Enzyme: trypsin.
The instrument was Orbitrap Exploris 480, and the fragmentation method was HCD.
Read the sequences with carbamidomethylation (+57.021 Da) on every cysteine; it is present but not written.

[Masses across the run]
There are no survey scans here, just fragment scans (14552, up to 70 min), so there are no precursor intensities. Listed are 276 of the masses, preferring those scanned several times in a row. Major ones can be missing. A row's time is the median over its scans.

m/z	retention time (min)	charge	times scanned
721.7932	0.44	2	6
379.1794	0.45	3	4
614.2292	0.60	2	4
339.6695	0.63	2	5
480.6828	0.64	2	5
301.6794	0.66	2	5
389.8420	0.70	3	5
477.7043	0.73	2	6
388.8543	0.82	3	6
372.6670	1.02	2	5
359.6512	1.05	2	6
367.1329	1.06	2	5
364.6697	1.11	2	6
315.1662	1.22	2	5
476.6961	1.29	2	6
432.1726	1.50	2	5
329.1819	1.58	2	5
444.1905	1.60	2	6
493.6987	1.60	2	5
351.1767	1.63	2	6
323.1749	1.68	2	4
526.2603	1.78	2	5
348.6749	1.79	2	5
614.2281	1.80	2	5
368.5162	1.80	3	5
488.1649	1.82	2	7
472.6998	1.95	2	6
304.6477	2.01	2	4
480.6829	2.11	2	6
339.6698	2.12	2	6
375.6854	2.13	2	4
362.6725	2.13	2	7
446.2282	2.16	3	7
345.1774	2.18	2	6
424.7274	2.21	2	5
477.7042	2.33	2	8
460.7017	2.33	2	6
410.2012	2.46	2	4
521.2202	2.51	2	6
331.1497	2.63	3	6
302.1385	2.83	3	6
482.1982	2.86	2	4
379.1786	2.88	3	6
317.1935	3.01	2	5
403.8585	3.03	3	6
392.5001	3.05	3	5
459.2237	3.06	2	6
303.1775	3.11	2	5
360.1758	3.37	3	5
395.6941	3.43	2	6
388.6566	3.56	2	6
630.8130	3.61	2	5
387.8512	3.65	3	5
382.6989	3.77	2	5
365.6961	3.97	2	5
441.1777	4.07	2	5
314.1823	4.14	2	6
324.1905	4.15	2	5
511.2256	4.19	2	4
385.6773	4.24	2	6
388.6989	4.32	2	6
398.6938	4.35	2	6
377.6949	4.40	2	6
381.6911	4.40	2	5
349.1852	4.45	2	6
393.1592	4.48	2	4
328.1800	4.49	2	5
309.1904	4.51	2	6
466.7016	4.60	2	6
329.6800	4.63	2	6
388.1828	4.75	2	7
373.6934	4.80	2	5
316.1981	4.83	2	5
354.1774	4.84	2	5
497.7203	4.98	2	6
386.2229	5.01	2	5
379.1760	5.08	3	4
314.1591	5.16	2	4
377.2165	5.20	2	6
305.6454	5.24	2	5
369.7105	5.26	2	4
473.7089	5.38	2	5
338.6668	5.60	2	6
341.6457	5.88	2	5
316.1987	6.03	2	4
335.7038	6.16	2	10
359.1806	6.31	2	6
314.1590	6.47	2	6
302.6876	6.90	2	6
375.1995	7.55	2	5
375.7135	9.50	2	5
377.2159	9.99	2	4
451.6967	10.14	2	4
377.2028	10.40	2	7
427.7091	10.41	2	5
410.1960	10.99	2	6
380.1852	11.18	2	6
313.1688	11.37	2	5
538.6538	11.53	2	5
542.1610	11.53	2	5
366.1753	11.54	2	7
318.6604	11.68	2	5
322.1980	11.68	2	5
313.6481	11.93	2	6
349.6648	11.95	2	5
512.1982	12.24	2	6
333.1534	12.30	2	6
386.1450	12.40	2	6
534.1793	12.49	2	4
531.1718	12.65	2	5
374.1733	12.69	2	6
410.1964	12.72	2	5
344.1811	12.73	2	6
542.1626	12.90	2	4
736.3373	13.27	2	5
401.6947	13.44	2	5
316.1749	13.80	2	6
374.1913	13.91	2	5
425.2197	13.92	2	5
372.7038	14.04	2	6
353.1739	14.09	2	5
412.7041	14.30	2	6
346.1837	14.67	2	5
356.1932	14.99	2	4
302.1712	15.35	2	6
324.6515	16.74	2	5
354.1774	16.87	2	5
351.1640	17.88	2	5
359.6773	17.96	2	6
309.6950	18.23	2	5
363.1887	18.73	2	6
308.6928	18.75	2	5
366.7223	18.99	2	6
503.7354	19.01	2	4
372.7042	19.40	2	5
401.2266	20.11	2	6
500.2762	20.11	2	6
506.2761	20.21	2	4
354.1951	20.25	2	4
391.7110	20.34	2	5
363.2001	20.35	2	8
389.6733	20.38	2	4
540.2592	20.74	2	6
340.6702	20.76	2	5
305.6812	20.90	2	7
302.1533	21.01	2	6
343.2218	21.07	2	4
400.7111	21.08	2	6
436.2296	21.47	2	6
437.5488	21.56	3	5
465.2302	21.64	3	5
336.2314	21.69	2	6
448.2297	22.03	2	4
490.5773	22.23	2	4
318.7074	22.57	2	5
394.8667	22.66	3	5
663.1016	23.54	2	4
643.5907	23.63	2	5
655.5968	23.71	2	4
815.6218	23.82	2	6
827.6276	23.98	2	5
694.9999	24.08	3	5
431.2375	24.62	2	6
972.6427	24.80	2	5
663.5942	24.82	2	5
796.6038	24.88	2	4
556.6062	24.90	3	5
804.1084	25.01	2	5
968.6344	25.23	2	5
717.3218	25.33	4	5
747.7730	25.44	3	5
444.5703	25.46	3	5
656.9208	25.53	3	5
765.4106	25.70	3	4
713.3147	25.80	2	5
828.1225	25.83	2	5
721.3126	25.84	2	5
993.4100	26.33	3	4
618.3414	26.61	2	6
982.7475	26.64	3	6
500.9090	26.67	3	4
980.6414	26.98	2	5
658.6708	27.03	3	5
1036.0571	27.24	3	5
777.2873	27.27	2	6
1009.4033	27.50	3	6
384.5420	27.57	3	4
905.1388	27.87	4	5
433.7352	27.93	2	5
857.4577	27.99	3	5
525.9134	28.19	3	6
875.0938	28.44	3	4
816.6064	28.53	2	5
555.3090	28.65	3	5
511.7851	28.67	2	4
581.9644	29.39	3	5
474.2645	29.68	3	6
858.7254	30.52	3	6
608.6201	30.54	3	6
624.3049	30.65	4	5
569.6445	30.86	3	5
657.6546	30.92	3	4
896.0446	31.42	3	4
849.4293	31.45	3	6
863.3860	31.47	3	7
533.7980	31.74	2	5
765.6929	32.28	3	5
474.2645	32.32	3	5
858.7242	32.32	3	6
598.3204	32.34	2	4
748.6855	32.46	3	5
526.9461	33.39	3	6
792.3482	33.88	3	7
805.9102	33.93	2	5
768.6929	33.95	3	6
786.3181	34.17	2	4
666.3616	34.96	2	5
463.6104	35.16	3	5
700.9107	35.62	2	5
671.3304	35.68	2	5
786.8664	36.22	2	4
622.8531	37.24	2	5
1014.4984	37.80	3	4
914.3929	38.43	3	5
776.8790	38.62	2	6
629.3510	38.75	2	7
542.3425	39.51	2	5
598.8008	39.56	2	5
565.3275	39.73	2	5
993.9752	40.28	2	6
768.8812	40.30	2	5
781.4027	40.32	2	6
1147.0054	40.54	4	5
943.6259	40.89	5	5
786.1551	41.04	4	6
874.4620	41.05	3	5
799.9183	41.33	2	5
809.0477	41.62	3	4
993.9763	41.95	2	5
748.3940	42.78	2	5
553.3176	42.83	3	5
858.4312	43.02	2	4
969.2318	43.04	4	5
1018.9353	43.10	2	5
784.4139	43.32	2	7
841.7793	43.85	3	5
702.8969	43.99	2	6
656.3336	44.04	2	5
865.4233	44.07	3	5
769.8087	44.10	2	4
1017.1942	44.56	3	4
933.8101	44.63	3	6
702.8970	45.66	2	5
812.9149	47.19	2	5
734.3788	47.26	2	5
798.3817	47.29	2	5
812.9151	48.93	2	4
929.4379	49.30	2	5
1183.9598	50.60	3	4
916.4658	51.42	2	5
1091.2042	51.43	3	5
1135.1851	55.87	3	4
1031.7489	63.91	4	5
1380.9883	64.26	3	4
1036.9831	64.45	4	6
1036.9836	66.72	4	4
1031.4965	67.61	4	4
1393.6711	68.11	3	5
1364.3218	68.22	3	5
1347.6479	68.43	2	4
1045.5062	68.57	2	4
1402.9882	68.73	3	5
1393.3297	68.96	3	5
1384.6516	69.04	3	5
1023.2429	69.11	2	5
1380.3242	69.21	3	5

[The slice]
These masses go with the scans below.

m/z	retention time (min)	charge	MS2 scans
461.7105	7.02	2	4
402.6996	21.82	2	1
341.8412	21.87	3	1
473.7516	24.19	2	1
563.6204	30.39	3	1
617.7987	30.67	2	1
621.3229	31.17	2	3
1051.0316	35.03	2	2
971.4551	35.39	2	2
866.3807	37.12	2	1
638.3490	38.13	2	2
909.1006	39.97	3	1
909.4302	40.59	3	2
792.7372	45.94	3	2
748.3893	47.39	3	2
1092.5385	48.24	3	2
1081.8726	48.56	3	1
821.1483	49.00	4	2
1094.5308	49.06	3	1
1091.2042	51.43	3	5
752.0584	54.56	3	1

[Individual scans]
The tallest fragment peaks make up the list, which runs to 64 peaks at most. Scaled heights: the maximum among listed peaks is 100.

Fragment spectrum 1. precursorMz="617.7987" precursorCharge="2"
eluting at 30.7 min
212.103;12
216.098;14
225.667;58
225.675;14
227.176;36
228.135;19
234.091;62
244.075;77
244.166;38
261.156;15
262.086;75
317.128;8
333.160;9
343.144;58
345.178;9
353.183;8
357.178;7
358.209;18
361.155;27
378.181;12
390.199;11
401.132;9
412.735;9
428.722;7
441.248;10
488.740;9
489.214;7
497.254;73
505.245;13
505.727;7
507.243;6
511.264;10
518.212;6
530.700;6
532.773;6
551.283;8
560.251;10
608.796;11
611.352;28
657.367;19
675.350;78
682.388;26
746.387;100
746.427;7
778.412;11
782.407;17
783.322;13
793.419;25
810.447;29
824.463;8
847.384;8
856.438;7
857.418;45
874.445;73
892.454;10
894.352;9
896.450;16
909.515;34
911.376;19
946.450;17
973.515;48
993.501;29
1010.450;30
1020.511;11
Ion assignments: 244.17: y2 | 358.21: y3 | 505.25: y4 | 675.35: y6 | 746.39: y7 | 874.45: y8 | 973.52: y9 | 262.09: b2 | 361.16: b3 | 489.21: b4 | 560.25: b5 | 441.25: y4-CH4SO | 611.35: y6-CH4SO | 682.39: y7-CH4SO | 810.45: y8-CH4SO | 857.42: y8-NH3 | 909.52: y9-CH4SO | 244.08: b2-H2O | 343.14: b3-H2O | 234.09: a2 | 333.16: a3 | 608.80: prec-H2O 2+ | 212.10: internal-NP | 228.14: internal-VQ
Possible sequences:
1. CTVQAGLM[Oxidation]NPK [99%]

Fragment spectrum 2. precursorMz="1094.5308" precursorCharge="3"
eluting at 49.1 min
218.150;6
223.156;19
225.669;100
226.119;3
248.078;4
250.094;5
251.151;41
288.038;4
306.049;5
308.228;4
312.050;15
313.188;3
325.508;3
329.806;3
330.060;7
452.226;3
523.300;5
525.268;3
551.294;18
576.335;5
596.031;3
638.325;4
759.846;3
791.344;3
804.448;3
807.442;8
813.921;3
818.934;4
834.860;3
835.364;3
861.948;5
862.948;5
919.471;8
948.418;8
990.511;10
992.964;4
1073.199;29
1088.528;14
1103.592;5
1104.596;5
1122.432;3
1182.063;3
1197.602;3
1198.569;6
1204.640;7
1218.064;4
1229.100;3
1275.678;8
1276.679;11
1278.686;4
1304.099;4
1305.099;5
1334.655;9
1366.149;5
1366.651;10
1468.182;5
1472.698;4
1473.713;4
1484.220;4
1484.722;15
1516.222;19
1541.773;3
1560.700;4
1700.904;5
Ion assignments: 218.15: y2 | 576.34: y6 | 804.45: y8 | 919.47: y9 | 990.51: y10 | 1103.59: y11 | 1204.64: y12 | 1275.68: y13 | 807.44: y16 2+ | 1700.90: y17 | 1366.15: y27 2+ | 1472.70: y29 2+ | 1516.22: y30 2+ | 251.15: b2 | 452.23: b4 | 551.29: b5 | 638.33: b6 | 1198.57: b12 | 791.34: b15 2+ | 834.86: b16 2+ | 1182.06: b23 2+ | 1304.10: b25 2+ | 1484.22: y30-CH4SO 2+ | 223.16: a2 | 523.30: a5 | 1073.20: prec-CH4SO 3+ | 1088.53: prec-H2O 3+ | 313.19: internal-QLA | 835.36: b16 2+ M+1 | 1104.60: y11 M+1 | 1276.68: y13 M+1 | 1366.65: y27 2+ M+1
Possible sequences:
1. HLSNVSSTGSIDM[Oxidation]VDSPQLATLADEVSASLAK, carrying a sodium ion in place of a proton (+21.982 Da) at an undetermined site [90%]

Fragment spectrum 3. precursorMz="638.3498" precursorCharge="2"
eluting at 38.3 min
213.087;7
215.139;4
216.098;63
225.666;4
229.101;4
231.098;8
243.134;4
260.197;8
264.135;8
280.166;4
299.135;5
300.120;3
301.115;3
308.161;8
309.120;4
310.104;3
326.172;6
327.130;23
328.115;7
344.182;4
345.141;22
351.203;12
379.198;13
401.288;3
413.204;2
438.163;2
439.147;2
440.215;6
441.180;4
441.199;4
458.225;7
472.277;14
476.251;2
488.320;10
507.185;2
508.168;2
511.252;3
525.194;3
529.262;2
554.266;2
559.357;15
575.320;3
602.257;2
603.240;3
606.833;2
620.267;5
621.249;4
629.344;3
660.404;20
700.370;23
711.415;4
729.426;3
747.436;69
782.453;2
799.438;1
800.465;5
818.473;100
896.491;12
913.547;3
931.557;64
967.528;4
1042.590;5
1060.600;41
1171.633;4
Ion assignments: 401.29: y3 | 488.32: y4 | 559.36: y5 | 660.40: y6 | 747.44: y7 | 818.47: y8 | 931.56: y9 | 1060.60: y10 | 216.10: b2 | 345.14: b3 | 458.23: b4 | 529.26: b5 | 729.43: y7-H2O | 800.47: y8-H2O | 913.55: y9-H2O | 1042.59: y10-H2O | 327.13: b3-H2O | 328.12: b3-NH3 | 440.22: b4-H2O | 441.20: b4-NH3 | 511.25: b5-H2O | 629.34: prec-H2O 2+ | 213.09: internal-TE-H2O | 215.14: internal-EL-CO | 231.10: internal-TE | 243.13: internal-EL | 326.17: internal-TEL-H2O | 344.18: internal-TEL
Possible sequences:
1. NTELASTASLLR [99%]

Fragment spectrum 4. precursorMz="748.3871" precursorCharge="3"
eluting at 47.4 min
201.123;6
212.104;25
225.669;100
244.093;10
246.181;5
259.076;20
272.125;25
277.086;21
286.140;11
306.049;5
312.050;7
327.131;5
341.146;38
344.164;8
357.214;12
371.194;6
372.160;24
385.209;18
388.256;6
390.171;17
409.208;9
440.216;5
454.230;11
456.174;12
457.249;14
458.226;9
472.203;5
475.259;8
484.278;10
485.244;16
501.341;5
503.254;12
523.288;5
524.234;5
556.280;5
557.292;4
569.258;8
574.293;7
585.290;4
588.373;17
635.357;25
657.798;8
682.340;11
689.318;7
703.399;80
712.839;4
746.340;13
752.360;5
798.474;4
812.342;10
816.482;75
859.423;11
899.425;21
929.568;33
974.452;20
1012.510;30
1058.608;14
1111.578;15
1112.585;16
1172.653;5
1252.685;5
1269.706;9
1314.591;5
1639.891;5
Ion assignments: 246.18: y2 | 388.26: y4 | 501.34: y5 | 588.37: y6 | 703.40: y7 | 816.48: y8 | 929.57: y9 | 1058.61: y10 | 1172.65: y11 | 1269.71: y12 | 635.36: y12 2+ | 277.09: b2 | 390.17: b3 | 503.25: b4 | 574.29: b5 | 689.32: b6 | 746.34: b7 | 859.42: b8 | 974.45: b9 | 1314.59: b12 | 798.47: y8-H2O | 1252.69: y12-NH3 | 259.08: b2-H2O | 372.16: b3-H2O | 485.24: b4-H2O | 556.28: b5-H2O | 682.34: b7-CH4SO | 475.26: a4 | 201.12: internal-SL | 212.10: internal-PN | 244.09: internal-NE | 286.14: internal-DGI | 327.13: internal-DPN | 341.15: internal-PNE | 440.22: internal-IDPN | 454.23: internal-PNEL | 456.17: internal-DPNE
Possible sequences:
1. EM[Oxidation]LIADGIDPNELLN[Deamidated]SLAAVK [99%]

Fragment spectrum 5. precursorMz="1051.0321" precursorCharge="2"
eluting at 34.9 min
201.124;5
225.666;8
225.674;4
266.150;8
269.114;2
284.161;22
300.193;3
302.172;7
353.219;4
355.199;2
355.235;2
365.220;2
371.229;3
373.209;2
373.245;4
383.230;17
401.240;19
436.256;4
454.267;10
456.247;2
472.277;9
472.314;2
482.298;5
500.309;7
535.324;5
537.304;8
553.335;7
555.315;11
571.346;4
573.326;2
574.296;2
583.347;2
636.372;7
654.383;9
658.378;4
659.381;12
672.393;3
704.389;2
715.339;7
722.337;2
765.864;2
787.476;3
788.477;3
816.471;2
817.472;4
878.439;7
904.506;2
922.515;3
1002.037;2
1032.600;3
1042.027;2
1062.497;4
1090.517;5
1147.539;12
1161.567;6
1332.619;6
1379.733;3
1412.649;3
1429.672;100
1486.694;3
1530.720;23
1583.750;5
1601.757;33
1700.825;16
Ion assignments: 269.11: y2 | 722.34: y6 | 878.44: y7 | 1090.52: y9 | 1147.54: y10 | 1332.62: y12 | 1429.67: y13 | 715.34: y13 2+ | 1530.72: y14 | 765.86: y14 2+ | 1601.76: y15 | 1700.83: y16 | 201.12: b2 | 302.17: b3 | 401.24: b4 | 500.31: b5 | 571.35: b6 | 672.39: b7 | 1379.73: b14 | 1412.65: y13-NH3 | 1583.75: y15-H2O | 284.16: b3-H2O | 383.23: b4-H2O | 482.30: b5-H2O | 553.34: b6-H2O | 654.38: b7-H2O | 373.25: a4 | 472.31: a5 | 1042.03: prec-H2O 2+ | 300.19: internal-TVV | 371.23: internal-TVVA
Possible sequences:
1. VTTVVATPGQGPDRPQEVSY [99%]

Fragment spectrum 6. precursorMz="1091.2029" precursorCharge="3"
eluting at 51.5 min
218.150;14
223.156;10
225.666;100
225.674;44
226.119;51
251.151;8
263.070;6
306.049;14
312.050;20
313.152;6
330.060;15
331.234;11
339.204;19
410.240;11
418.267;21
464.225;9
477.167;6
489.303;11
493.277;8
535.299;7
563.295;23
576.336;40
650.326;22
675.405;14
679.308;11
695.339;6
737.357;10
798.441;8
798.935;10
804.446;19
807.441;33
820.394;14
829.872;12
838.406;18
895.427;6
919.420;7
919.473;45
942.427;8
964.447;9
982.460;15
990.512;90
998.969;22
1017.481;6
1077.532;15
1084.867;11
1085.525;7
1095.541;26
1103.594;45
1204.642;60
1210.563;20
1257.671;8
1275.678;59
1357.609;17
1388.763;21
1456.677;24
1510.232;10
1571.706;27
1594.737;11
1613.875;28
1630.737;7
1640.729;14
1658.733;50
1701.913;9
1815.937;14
Ion assignments: 218.15: y2 | 331.23: y3 | 418.27: y4 | 489.30: y5 | 576.34: y6 | 675.41: y7 | 804.45: y8 | 919.47: y9 | 990.51: y10 | 1103.59: y11 | 1204.64: y12 | 1275.68: y13 | 1388.76: y14 | 1613.88: y16 | 807.44: y16 2+ | 1815.94: y18 | 251.15: b2 | 1357.61: b13 | 679.31: b13 2+ | 1456.68: b14 | 1571.71: b15 | 1658.73: b16 | 829.87: b16 2+ | 942.43: b18 2+ | 998.97: b19 2+ | 1257.67: y13-H2O | 798.44: y16-H2O 2+ | 798.94: y16-NH3 2+ | 1640.73: b16-H2O | 223.16: a2 | 1630.74: a16 | 1085.53: prec-NH3 3+ | 226.12: internal-PQ | 313.15: internal-SPQ | 339.20: internal-PQL | 410.24: internal-PQLA
Possible sequences:
1. HLSNVSST[Formyl]GSIDMVDSPQLATLADEVSASLAK [20%]
2. HLS[Formyl]NVSSTGSIDMVDSPQLATLADEVSASLAK [15%]
3. HLSNVS[Formyl]STGSIDMVDSPQLATLADEVSASLAK [15%]
4. HLSNVSS[Formyl]TGSIDMVDSPQLATLADEVSASLAK [15%]
5. other [35%]
The peaks do not settle the modification site.

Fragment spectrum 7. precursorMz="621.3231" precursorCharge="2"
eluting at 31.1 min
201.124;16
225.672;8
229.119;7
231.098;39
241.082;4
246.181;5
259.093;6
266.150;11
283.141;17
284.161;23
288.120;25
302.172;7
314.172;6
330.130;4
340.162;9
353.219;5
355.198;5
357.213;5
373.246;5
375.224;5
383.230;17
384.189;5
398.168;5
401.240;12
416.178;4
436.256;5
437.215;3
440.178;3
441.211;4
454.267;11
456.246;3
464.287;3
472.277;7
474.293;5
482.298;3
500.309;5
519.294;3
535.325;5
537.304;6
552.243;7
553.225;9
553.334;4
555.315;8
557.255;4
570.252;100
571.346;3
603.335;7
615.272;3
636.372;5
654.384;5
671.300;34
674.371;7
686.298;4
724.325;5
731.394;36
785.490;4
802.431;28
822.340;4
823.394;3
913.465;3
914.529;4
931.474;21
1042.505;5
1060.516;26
Relative to scan 5, this peptide measures about 859.42 Da lighter. Recurring here: scan 5's b2, b3, b4, b5 and b6. Shifted by that mass: that scan's y9 to 231.10 (y2 here), y10 to 288.12 (y3 here), y13 to 570.25 (y6 here), y14 to 671.30 (y7 here).
Ion assignments: 231.10: y2 | 288.12: y3 | 416.18: y4 | 570.25: y6 | 671.30: y7 | 201.12: b2 | 302.17: b3 | 401.24: b4 | 500.31: b5 | 571.35: b6 | 398.17: y4-H2O | 552.24: y6-H2O | 553.23: y6-NH3 | 724.33: y8-H2O | 823.39: y9-H2O | 284.16: b3-H2O | 383.23: b4-H2O | 482.30: b5-H2O | 553.33: b6-H2O | 654.38: b7-H2O | 373.25: a4 | 283.14: internal-PGQ | 340.16: internal-PGQG | 384.19: internal-TPGQ | 437.22: internal-PGQGP
Possible sequences:
1. VTTVVATPGQGPD [99%]

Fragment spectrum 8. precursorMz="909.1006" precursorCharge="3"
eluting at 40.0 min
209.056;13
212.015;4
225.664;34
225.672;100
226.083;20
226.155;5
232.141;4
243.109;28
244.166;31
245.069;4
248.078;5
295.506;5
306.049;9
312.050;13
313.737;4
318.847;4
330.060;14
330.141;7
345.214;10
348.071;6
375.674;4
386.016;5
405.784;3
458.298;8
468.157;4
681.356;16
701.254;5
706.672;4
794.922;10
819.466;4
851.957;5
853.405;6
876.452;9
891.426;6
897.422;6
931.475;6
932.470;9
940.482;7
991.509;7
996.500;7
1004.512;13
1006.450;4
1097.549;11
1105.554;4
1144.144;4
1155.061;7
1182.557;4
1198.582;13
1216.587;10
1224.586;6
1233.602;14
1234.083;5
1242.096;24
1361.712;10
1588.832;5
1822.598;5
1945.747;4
Ion assignments: 244.17: y2 | 345.21: y3 | 458.30: y4 | 819.47: y7 | 991.51: y9 | 1105.55: y10 | 1233.60: y11 | 1361.71: y12 | 681.36: y12 2+ | 1588.83: y14 | 794.92: y14 2+ | 876.45: y15 2+ | 940.48: y16 2+ | 1004.51: y17 2+ | 1097.55: y18 2+ | 1155.06: y19 2+ | 1198.58: y20 2+ | 1242.10: y21 2+ | 243.11: b2 | 330.14: b3 | 226.16: y2-H2O | 1216.59: y11-NH3 | 931.48: y16-H2O 2+ | 226.08: b2-NH3 | 701.25: b6-NH3
Possible sequences:
1. NQSSDWQQYNIKQNGDDFVLTPK [99%]

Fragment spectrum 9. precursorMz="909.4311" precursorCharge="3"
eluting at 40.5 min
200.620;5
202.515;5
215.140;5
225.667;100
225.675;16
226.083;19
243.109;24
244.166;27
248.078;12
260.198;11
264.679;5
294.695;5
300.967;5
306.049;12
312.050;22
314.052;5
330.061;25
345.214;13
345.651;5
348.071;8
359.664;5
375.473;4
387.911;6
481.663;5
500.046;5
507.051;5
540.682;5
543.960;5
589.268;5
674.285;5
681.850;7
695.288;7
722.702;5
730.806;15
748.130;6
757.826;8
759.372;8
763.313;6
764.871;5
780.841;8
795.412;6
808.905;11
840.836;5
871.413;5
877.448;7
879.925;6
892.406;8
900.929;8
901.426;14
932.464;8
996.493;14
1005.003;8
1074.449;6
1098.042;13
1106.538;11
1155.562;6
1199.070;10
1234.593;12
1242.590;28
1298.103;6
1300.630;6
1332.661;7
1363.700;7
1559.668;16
Relative to scan 8, the neutral mass is about 0.99 Da heavier. Recurring here: scan 8's b2, y2 and y3. Shifted by that mass, divided by the ion's charge: that scan's y10 to 1106.54, y11 to 1234.59, y12 2+ to 681.85, y14 2+ to 795.41, y17 2+ to 1005.00.
Ion assignments: 244.17: y2 | 345.21: y3 | 1106.54: y10 | 1234.59: y11 | 681.85: y12 2+ | 795.41: y14 2+ | 1005.00: y17 2+ | 1098.04: y18 2+ | 1155.56: y19 2+ | 1199.07: y20 2+ | 1242.59: y21 2+ | 871.41: y22 3+ | 243.11: b2 | 932.46: y16-NH3 2+ | 996.49: y17-NH3 2+ | 1298.10: y22-NH3 2+ | 226.08: b2-NH3
Possible sequences:
1. NQSSDWQQYNIKQN[Deamidated]GDDFVLTPK [85%]
2. other [15%]

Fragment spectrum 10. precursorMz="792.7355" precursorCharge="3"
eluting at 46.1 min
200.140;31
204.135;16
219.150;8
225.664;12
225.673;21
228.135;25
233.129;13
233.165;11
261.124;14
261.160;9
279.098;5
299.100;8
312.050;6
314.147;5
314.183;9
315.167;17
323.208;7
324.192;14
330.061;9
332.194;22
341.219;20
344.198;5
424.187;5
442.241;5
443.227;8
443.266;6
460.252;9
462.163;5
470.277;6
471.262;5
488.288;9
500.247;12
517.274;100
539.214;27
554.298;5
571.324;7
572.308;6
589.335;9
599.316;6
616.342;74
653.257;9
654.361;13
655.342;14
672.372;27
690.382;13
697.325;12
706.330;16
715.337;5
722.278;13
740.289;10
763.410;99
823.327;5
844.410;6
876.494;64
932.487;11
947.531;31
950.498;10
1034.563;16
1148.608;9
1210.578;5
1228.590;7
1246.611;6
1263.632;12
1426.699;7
Ion assignments: 204.14: y2 | 332.19: y3 | 460.25: y4 | 517.27: y5 | 616.34: y6 | 763.41: y7 | 876.49: y8 | 947.53: y9 | 1034.56: y10 | 1148.61: y11 | 1263.63: y12 | 1426.70: y13 | 228.14: b2 | 341.22: b3 | 488.29: b4 | 589.34: b5 | 690.38: b6 | 950.50: b8 | 1228.59: b10 | 314.18: y3-H2O | 315.17: y3-NH3 | 442.24: y4-H2O | 443.23: y4-NH3 | 500.25: y5-NH3 | 599.32: y6-NH3 | 1246.61: y12-NH3 | 323.21: b3-H2O | 324.19: b3-NH3 | 470.28: b4-H2O | 471.26: b4-NH3 | 571.32: b5-H2O | 572.31: b5-NH3 | 672.37: b6-H2O | 932.49: b8-H2O | 1210.58: b10-H2O | 200.14: a2 | 233.13: internal-PY-CO | 233.17: internal-LF-CO | 261.12: internal-PY | 261.16: internal-LF | 279.10: internal-YD | 314.15: internal-GQQ | 424.19: internal-PYY | 539.21: internal-PYYD | 653.26: internal-PYYDN | 740.29: internal-PYYDNS
Possible sequences:
1. QVLFTTPYYDNSALFVGQQGK [99%]

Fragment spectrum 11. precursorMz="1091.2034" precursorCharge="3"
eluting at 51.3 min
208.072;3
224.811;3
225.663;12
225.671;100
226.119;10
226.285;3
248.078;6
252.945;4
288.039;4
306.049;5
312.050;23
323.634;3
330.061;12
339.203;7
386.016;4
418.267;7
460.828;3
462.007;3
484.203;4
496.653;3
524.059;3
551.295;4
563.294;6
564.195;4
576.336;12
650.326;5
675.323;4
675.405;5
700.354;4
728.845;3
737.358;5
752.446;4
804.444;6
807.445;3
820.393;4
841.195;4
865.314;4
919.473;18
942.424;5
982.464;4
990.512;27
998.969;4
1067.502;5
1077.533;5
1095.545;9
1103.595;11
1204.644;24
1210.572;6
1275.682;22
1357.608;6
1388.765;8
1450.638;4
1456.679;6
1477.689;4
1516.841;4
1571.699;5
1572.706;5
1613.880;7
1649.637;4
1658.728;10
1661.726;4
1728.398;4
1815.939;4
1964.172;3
Ion assignments: 418.27: y4 | 576.34: y6 | 675.41: y7 | 804.44: y8 | 919.47: y9 | 990.51: y10 | 1103.60: y11 | 1204.64: y12 | 1275.68: y13 | 1388.77: y14 | 1613.88: y16 | 807.45: y16 2+ | 1815.94: y18 | 551.30: b5 | 1357.61: b13 | 1456.68: b14 | 728.85: b14 2+ | 1571.70: b15 | 1658.73: b16 | 942.42: b18 2+ | 998.97: b19 2+ | 339.20: internal-PQL | 1572.71: b15 M+1
Possible sequences:
1. HLSNVSST[Formyl]GSIDMVDSPQLATLADEVSASLAK [20%]
2. HLSNVS[Formyl]STGSIDMVDSPQLATLADEVSASLAK [20%]
3. HLSNVSS[Formyl]TGSIDMVDSPQLATLADEVSASLAK [20%]
4. HLSNVSSTGS[Formyl]IDMVDSPQLATLADEVSASLAK [20%]
5. other [20%]
The peaks do not settle the modification site.

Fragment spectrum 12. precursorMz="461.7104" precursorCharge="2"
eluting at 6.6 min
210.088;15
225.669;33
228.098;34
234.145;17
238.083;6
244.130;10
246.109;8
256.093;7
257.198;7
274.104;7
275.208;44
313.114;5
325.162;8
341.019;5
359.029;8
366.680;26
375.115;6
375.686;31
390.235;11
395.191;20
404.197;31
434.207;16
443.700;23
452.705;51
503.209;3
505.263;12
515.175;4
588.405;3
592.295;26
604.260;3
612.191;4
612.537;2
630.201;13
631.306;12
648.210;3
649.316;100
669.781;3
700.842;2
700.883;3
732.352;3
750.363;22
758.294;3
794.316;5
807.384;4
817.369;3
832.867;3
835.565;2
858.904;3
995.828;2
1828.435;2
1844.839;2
Ion assignments: 275.21: y2 | 390.24: y3 | 505.26: y4 | 592.30: y5 | 649.32: y6 | 325.16: y6 2+ | 750.36: y7 | 375.69: y7 2+ | 807.38: y8 | 404.20: y8 2+ | 274.10: b3 | 648.21: b7 | 257.20: y2-H2O | 244.13: y4-H2O 2+ | 631.31: y6-H2O | 732.35: y7-H2O | 366.68: y7-H2O 2+ | 395.19: y8-H2O 2+ | 256.09: b3-H2O | 313.11: b4-H2O | 515.18: b6-H2O | 630.20: b7-H2O | 758.29: b8-H2O | 246.11: a3 | 452.71: prec-H2O 2+ | 375.12: internal-GSDD
Possible sequences:
1. DGTGSDDKK [99%]

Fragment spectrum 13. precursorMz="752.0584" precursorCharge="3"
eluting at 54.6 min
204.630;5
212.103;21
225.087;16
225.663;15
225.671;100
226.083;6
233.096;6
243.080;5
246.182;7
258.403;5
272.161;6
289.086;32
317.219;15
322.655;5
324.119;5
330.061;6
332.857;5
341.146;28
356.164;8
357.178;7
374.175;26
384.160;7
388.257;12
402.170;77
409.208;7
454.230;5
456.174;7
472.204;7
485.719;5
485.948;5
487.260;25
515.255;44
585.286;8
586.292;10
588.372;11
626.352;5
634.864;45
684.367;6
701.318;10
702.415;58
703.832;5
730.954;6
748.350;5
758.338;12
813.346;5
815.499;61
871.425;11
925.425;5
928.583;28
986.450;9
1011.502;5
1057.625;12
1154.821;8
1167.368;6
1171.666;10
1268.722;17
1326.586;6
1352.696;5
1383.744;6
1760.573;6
Against scan 4, this peptide measures about 11.01 Da heavier. Recurring here: that scan's y2, y4 and y6.
Ion assignments: 246.18: y2 | 317.22: y3 | 388.26: y4 | 588.37: y6 | 702.42: y7 | 815.50: y8 | 928.58: y9 | 1057.63: y10 | 1171.67: y11 | 1268.72: y12 | 634.86: y12 2+ | 1383.74: y13 | 289.09: b2 | 402.17: b3 | 515.26: b4 | 586.29: b5 | 701.32: b6 | 758.34: b7 | 871.43: b8 | 986.45: b9 | 1326.59: b12 | 626.35: y12-NH3 2+ | 384.16: b3-H2O | 374.18: a3 | 487.26: a4 | 212.10: internal-PN | 272.16: internal-SLA | 341.15: internal-PNE | 357.18: internal-NEL | 454.23: internal-PNEL | 456.17: internal-DPNE
Possible sequences:
1. [Formyl]-EMLIADGIDPNELLNSLAAVK [90%]

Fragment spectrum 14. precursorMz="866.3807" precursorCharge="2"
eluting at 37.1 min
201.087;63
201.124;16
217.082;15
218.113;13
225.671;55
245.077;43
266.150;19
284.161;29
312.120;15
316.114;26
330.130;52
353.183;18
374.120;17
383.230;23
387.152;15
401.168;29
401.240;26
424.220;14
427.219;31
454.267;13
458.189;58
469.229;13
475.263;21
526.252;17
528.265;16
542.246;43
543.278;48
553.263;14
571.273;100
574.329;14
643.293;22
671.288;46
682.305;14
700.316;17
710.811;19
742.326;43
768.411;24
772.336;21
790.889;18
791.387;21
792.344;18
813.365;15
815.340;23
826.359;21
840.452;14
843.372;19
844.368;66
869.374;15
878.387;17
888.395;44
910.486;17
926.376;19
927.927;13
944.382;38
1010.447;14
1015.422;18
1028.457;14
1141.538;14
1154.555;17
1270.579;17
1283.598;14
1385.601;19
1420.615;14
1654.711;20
Ion assignments: 218.11: y3 | 888.40: y9 | 201.09: b2 | 330.13: b3 | 401.17: b4 | 458.19: b5 | 571.27: b6 | 844.37: b9 | 1028.46: b11 | 1141.54: b12 | 1270.58: b13 | 1385.60: b14 | 312.12: b3-H2O | 553.26: b6-H2O | 826.36: b9-H2O | 1010.45: b11-H2O | 543.28: a6 | 316.11: internal-DEA | 374.12: internal-EDE | 387.15: internal-EEAG | 427.22: internal-PSLE | 542.25: internal-PSLED | 671.29: internal-PSLEDE
Possible sequences:
1. AEEAGIGDTPSLEDEAAG [99%]

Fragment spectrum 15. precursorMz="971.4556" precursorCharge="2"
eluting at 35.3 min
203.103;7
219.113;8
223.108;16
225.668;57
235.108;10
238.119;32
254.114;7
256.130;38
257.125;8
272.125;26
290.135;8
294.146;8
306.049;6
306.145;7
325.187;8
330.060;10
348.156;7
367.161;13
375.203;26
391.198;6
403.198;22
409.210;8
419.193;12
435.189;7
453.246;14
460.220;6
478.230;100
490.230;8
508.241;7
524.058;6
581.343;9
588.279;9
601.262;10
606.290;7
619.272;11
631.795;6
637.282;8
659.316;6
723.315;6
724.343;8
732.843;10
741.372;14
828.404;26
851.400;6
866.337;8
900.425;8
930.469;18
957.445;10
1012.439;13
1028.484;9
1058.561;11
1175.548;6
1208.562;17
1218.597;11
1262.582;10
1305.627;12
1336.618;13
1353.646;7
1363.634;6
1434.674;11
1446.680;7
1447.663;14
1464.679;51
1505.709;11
Ion assignments: 223.11: y2 | 294.15: y3 | 478.23: y5 | 606.29: y6 | 930.47: y9 | 1058.56: y10 | 1218.60: y11 | 1305.63: y12 | 1434.67: y13 | 1505.71: y14 | 203.10: b2 | 290.14: b3 | 508.24: b5 | 637.28: b6 | 1012.44: b9 | 1208.56: b11 | 1336.62: b12 | 1464.68: b13 | 732.84: b13 2+ | 460.22: y5-H2O | 588.28: y6-H2O | 272.13: b3-H2O | 419.19: b4-H2O | 490.23: b5-H2O | 619.27: b6-H2O | 866.34: b8-H2O | 1446.68: b13-H2O | 1447.66: b13-NH3 | 851.40: b16-H2O 2+ | 219.11: internal-FA | 235.11: internal-SF | 238.12: internal-PSA-H2O | 256.13: internal-PSA | 257.13: internal-QQ | 306.15: internal-SFA | 325.19: internal-PVQ | 348.16: internal-FAE | 403.20: internal-PSAF | 435.19: internal-SFAE | 453.25: internal-PVQQ
Possible sequences:
1. TTSFAESCKPVQQPSAFG [99%]

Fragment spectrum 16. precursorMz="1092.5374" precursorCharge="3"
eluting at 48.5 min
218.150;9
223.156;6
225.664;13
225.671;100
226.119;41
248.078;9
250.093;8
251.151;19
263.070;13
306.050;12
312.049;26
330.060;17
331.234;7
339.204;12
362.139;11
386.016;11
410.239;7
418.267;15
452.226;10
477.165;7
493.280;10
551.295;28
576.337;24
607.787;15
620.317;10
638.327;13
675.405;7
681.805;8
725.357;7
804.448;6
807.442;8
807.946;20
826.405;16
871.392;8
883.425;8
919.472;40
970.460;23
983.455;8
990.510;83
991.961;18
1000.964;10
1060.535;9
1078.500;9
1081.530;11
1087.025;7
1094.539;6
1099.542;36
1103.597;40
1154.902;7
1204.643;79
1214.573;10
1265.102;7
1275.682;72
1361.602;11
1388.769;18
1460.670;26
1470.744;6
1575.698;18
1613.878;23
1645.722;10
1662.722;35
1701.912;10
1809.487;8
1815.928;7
Against scan 2, the neutral mass is about 5.98 Da lighter. Recurring here: scan 2's y6, y8, y9, y10, y11, y12, y13 and y16 2+.
Ion assignments: 218.15: y2 | 331.23: y3 | 418.27: y4 | 576.34: y6 | 675.41: y7 | 804.45: y8 | 919.47: y9 | 990.51: y10 | 1103.60: y11 | 1204.64: y12 | 1275.68: y13 | 1388.77: y14 | 1613.88: y16 | 807.44: y16 2+ | 1815.93: y18 | 251.15: b2 | 452.23: b4 | 551.30: b5 | 638.33: b6 | 725.36: b7 | 826.41: b8 | 883.43: b9 | 970.46: b10 | 1361.60: b13 | 1460.67: b14 | 1575.70: b15 | 1662.72: b16 | 1000.96: b19 2+ | 620.32: b6-H2O | 871.39: b17-H2O 2+ | 991.96: b19-H2O 2+ | 1078.50: b21-NH3 2+ | 223.16: a2 | 226.12: internal-PQ | 339.20: internal-PQL | 410.24: internal-PQLA
Possible sequences:
1. HLSNVSSTGSIDM[Dioxidation]VDSPQLATLADEVSASLAK [85%]
2. other [15%]

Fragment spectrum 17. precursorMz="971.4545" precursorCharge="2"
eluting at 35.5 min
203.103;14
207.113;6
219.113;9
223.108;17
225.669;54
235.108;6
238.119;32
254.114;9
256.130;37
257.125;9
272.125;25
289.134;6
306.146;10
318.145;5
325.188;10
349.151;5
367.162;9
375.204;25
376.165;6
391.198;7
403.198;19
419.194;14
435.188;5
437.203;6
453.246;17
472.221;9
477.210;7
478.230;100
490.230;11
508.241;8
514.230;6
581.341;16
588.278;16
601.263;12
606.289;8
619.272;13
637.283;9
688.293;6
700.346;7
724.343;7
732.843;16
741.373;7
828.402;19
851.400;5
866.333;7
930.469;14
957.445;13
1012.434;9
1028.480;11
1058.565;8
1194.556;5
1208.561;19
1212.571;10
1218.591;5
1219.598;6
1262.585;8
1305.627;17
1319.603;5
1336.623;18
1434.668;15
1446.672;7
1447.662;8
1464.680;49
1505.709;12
Same precursor as scan 15 and at about the same time. The peaks in common include that scan's y5, y6, y9, y10, y11, y12, y13 and y14.
Ion assignments: 223.11: y2 | 478.23: y5 | 606.29: y6 | 930.47: y9 | 1058.57: y10 | 1218.59: y11 | 1305.63: y12 | 1434.67: y13 | 1505.71: y14 | 203.10: b2 | 437.20: b4 | 508.24: b5 | 637.28: b6 | 1012.43: b9 | 1208.56: b11 | 1336.62: b12 | 1464.68: b13 | 732.84: b13 2+ | 588.28: y6-H2O | 272.13: b3-H2O | 419.19: b4-H2O | 490.23: b5-H2O | 619.27: b6-H2O | 866.33: b8-H2O | 1319.60: b12-NH3 | 1446.67: b13-H2O | 1447.66: b13-NH3 | 851.40: b16-H2O 2+ | 207.11: internal-SF-CO | 219.11: internal-FA | 235.11: internal-SF | 238.12: internal-PSA-H2O | 256.13: internal-PSA | 257.13: internal-QQ | 289.13: internal-CK | 306.15: internal-SFA | 325.19: internal-PVQ | 376.17: internal-SCK | 403.20: internal-PSAF | 435.19: internal-SFAE | 453.25: internal-PVQQ | 1219.60: y11 M+1
Possible sequences:
1. TTSFAESCKPVQQPSAFG [99%]

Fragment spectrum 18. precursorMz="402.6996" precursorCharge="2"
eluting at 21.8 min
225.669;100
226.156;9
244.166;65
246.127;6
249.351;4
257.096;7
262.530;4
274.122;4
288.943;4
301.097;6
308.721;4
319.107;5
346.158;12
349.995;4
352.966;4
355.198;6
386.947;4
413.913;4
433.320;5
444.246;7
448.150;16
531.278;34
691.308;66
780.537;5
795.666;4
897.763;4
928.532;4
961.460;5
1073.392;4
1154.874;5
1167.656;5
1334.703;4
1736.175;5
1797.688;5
Ion assignments: 244.17: y2 | 444.25: y4 | 531.28: y5 | 691.31: y6 | 346.16: y6 2+ | 274.12: b2 | 226.16: y2-H2O | 355.20: y3-H2O | 246.13: a2 | 301.10: internal-CSA-H2O | 319.11: internal-CSA | 448.15: internal-CSAE
Possible sequences:
1. ICSAEPK [98%]

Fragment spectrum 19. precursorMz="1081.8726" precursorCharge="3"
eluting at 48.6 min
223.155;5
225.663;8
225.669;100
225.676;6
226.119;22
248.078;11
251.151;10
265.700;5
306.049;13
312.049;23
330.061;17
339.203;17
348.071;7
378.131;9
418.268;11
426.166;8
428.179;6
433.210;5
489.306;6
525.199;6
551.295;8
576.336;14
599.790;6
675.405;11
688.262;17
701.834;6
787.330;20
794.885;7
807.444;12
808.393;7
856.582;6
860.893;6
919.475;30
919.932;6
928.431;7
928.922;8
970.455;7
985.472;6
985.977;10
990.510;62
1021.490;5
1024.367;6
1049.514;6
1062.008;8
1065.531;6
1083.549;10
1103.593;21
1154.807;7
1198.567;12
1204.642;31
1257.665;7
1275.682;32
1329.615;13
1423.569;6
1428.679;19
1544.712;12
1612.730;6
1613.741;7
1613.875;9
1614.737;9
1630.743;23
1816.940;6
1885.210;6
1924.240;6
Against scan 16, the neutral mass is about 31.99 Da lighter. Shared peaks include scan 16's y7, y9, y10, y11, y12, y13, y16 and y16 2+. Moved by the same mass: that scan's b13 to 1329.62, b14 to 1428.68, b16 to 1630.74.
Ion assignments: 418.27: y4 | 489.31: y5 | 576.34: y6 | 675.41: y7 | 919.48: y9 | 990.51: y10 | 1103.59: y11 | 1204.64: y12 | 1275.68: y13 | 1613.88: y16 | 807.44: y16 2+ | 251.15: b2 | 551.30: b5 | 970.46: b10 | 1083.55: b11 | 1198.57: b12 | 599.79: b12 2+ | 1329.62: b13 | 1428.68: b14 | 1630.74: b16 | 928.43: b18 2+ | 1257.67: y13-H2O | 808.39: b8-H2O | 433.21: b9-H2O 2+ | 1065.53: b11-H2O | 1612.73: b16-H2O | 1062.01: b21-H2O 2+ | 223.16: a2 | 226.12: internal-PQ | 339.20: internal-PQL | 428.18: internal-DSPQ | 1613.74: b16-H2O M+1 | 1614.74: b16-H2O M+2
Possible sequences:
1. HLSNVSSTGSIDMVDSPQLATLADEVSASLAK [99%]

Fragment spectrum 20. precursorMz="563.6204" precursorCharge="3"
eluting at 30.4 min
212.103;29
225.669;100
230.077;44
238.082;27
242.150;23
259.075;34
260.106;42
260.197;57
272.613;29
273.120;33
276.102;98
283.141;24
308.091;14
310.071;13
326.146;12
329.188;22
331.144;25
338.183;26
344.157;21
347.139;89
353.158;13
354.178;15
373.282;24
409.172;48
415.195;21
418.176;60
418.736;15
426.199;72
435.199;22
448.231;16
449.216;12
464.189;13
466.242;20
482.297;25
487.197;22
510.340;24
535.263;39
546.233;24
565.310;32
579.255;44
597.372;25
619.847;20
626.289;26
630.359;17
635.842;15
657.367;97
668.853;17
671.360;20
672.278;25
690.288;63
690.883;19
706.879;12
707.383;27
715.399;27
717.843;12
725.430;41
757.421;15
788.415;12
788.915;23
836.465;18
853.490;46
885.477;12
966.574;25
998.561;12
Ion assignments: none made
Possible sequences: no reliable match

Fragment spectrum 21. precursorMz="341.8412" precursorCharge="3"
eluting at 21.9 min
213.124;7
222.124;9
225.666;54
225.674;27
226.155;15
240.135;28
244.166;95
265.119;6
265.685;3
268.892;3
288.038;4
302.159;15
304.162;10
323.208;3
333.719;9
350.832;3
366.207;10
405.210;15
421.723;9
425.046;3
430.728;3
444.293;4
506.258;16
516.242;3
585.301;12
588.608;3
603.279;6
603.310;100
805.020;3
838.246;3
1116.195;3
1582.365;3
Ion assignments: 304.16: y2 | 405.21: y3 | 506.26: y4 | 603.31: y5 | 302.16: y5 2+ | 366.21: y6 2+ | 430.73: y7 2+ | 585.30: y5-H2O | 421.72: y7-H2O 2+ | 265.12: a2 | 226.16: internal-KP
Possible sequences:
1. YEKPTTER [99%]

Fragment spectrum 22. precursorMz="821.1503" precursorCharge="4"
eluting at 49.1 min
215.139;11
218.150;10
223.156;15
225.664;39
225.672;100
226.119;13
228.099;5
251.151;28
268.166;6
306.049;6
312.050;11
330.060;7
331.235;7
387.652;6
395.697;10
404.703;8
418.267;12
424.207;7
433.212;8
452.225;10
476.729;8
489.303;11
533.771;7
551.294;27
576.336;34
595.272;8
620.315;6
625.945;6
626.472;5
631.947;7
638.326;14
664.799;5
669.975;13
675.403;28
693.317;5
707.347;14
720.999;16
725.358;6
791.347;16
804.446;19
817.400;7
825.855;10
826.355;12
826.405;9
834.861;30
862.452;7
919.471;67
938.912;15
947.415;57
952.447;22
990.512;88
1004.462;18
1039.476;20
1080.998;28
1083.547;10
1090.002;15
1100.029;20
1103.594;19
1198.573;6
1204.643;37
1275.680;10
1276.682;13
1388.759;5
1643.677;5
Same neutral mass as scan 2, at another charge and at about the same time. The peaks in common include that scan's y2, y6, y8, y9, y10, y11, y12 and y13.
Ion assignments: 218.15: y2 | 331.24: y3 | 418.27: y4 | 489.30: y5 | 576.34: y6 | 675.40: y7 | 804.45: y8 | 919.47: y9 | 990.51: y10 | 1103.59: y11 | 1204.64: y12 | 1275.68: y13 | 1388.76: y14 | 1100.03: y21 2+ | 251.15: b2 | 452.23: b4 | 551.29: b5 | 638.33: b6 | 725.36: b7 | 826.41: b8 | 1083.55: b11 | 1198.57: b12 | 791.35: b15 2+ | 834.86: b16 2+ | 947.42: b18 2+ | 1039.48: b20 2+ | 1090.00: b21 2+ | 620.32: b6-H2O | 707.35: b7-H2O | 404.70: b8-H2O 2+ | 433.21: b9-H2O 2+ | 952.45: b10-H2O | 476.73: b10-H2O 2+ | 664.80: b13-NH3 2+ | 825.86: b16-H2O 2+ | 826.36: b16-NH3 2+ | 938.91: b18-NH3 2+ | 1081.00: b21-H2O 2+ | 223.16: a2 | 215.14: internal-TL | 226.12: internal-PQ | 1276.68: y13 M+1
Possible sequences:
1. HLSNVSSTGSIDM[Oxidation]VDSPQLATLADEVSASLAK, carrying a sodium ion in place of a proton (+21.982 Da) at an undetermined site [90%]

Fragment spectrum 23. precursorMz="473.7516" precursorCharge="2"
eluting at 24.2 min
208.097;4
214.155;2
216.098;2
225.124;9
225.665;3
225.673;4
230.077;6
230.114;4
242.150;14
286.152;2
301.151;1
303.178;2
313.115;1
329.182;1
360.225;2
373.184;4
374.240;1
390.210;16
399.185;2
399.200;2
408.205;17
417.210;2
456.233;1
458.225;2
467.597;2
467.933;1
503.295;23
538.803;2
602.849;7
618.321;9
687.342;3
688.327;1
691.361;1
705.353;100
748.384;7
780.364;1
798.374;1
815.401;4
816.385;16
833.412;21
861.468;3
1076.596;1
Ion assignments: 303.18: y2 | 390.21: y3 | 503.30: y4 | 618.32: y5 | 705.35: y6 | 833.41: y7 | 417.21: y7 2+ | 242.15: b2 | 329.18: b3 | 286.15: y2-NH3 | 373.18: y3-NH3 | 301.15: y5-NH3 2+ | 687.34: y6-H2O | 688.33: y6-NH3 | 815.40: y7-H2O | 816.39: y7-NH3 | 408.21: y7-H2O 2+ | 225.12: b2-NH3 | 214.16: a2 | 216.10: internal-QS
Possible sequences:
1. IQSDISQR [99%]

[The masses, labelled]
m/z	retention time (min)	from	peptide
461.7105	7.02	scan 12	DGTGSDDKK
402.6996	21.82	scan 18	ICSAEPK
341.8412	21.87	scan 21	YEKPTTER
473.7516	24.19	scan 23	IQSDISQR
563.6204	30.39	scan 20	not assigned
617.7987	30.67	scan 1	CTVQAGLM[Oxidation]NPK
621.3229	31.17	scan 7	VTTVVATPGQGPD
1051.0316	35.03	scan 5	VTTVVATPGQGPDRPQEVSY
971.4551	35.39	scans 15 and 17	TTSFAESCKPVQQPSAFG
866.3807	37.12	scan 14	AEEAGIGDTPSLEDEAAG
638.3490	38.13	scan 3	NTELASTASLLR
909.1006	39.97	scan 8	NQSSDWQQYNIKQNGDDFVLTPK
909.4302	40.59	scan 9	NQSSDWQQYNIKQN[Deamidated]GDDFVLTPK
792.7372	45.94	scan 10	QVLFTTPYYDNSALFVGQQGK
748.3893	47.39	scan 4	EM[Oxidation]LIADGIDPNELLN[Deamidated]SLAAVK
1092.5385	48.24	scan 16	HLSNVSSTGSIDM[Dioxidation]VDSPQLATLADEVSASLAK
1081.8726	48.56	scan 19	HLSNVSSTGSIDMVDSPQLATLADEVSASLAK
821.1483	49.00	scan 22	HLSNVSSTGSIDM[Oxidation]VDSPQLATLADEVSASLAK plus a sodium ion in place of a proton (+21.982 Da), site not determined
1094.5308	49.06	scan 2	HLSNVSSTGSIDM[Oxidation]VDSPQLATLADEVSASLAK + a sodium ion in place of a proton (+21.982 Da) (site open)
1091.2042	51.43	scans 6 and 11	HLSNVSST[Formyl]GSIDMVDSPQLATLADEVSASLAK (site uncertain)
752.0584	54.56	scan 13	[Formyl]-EMLIADGIDPNELLNSLAAVK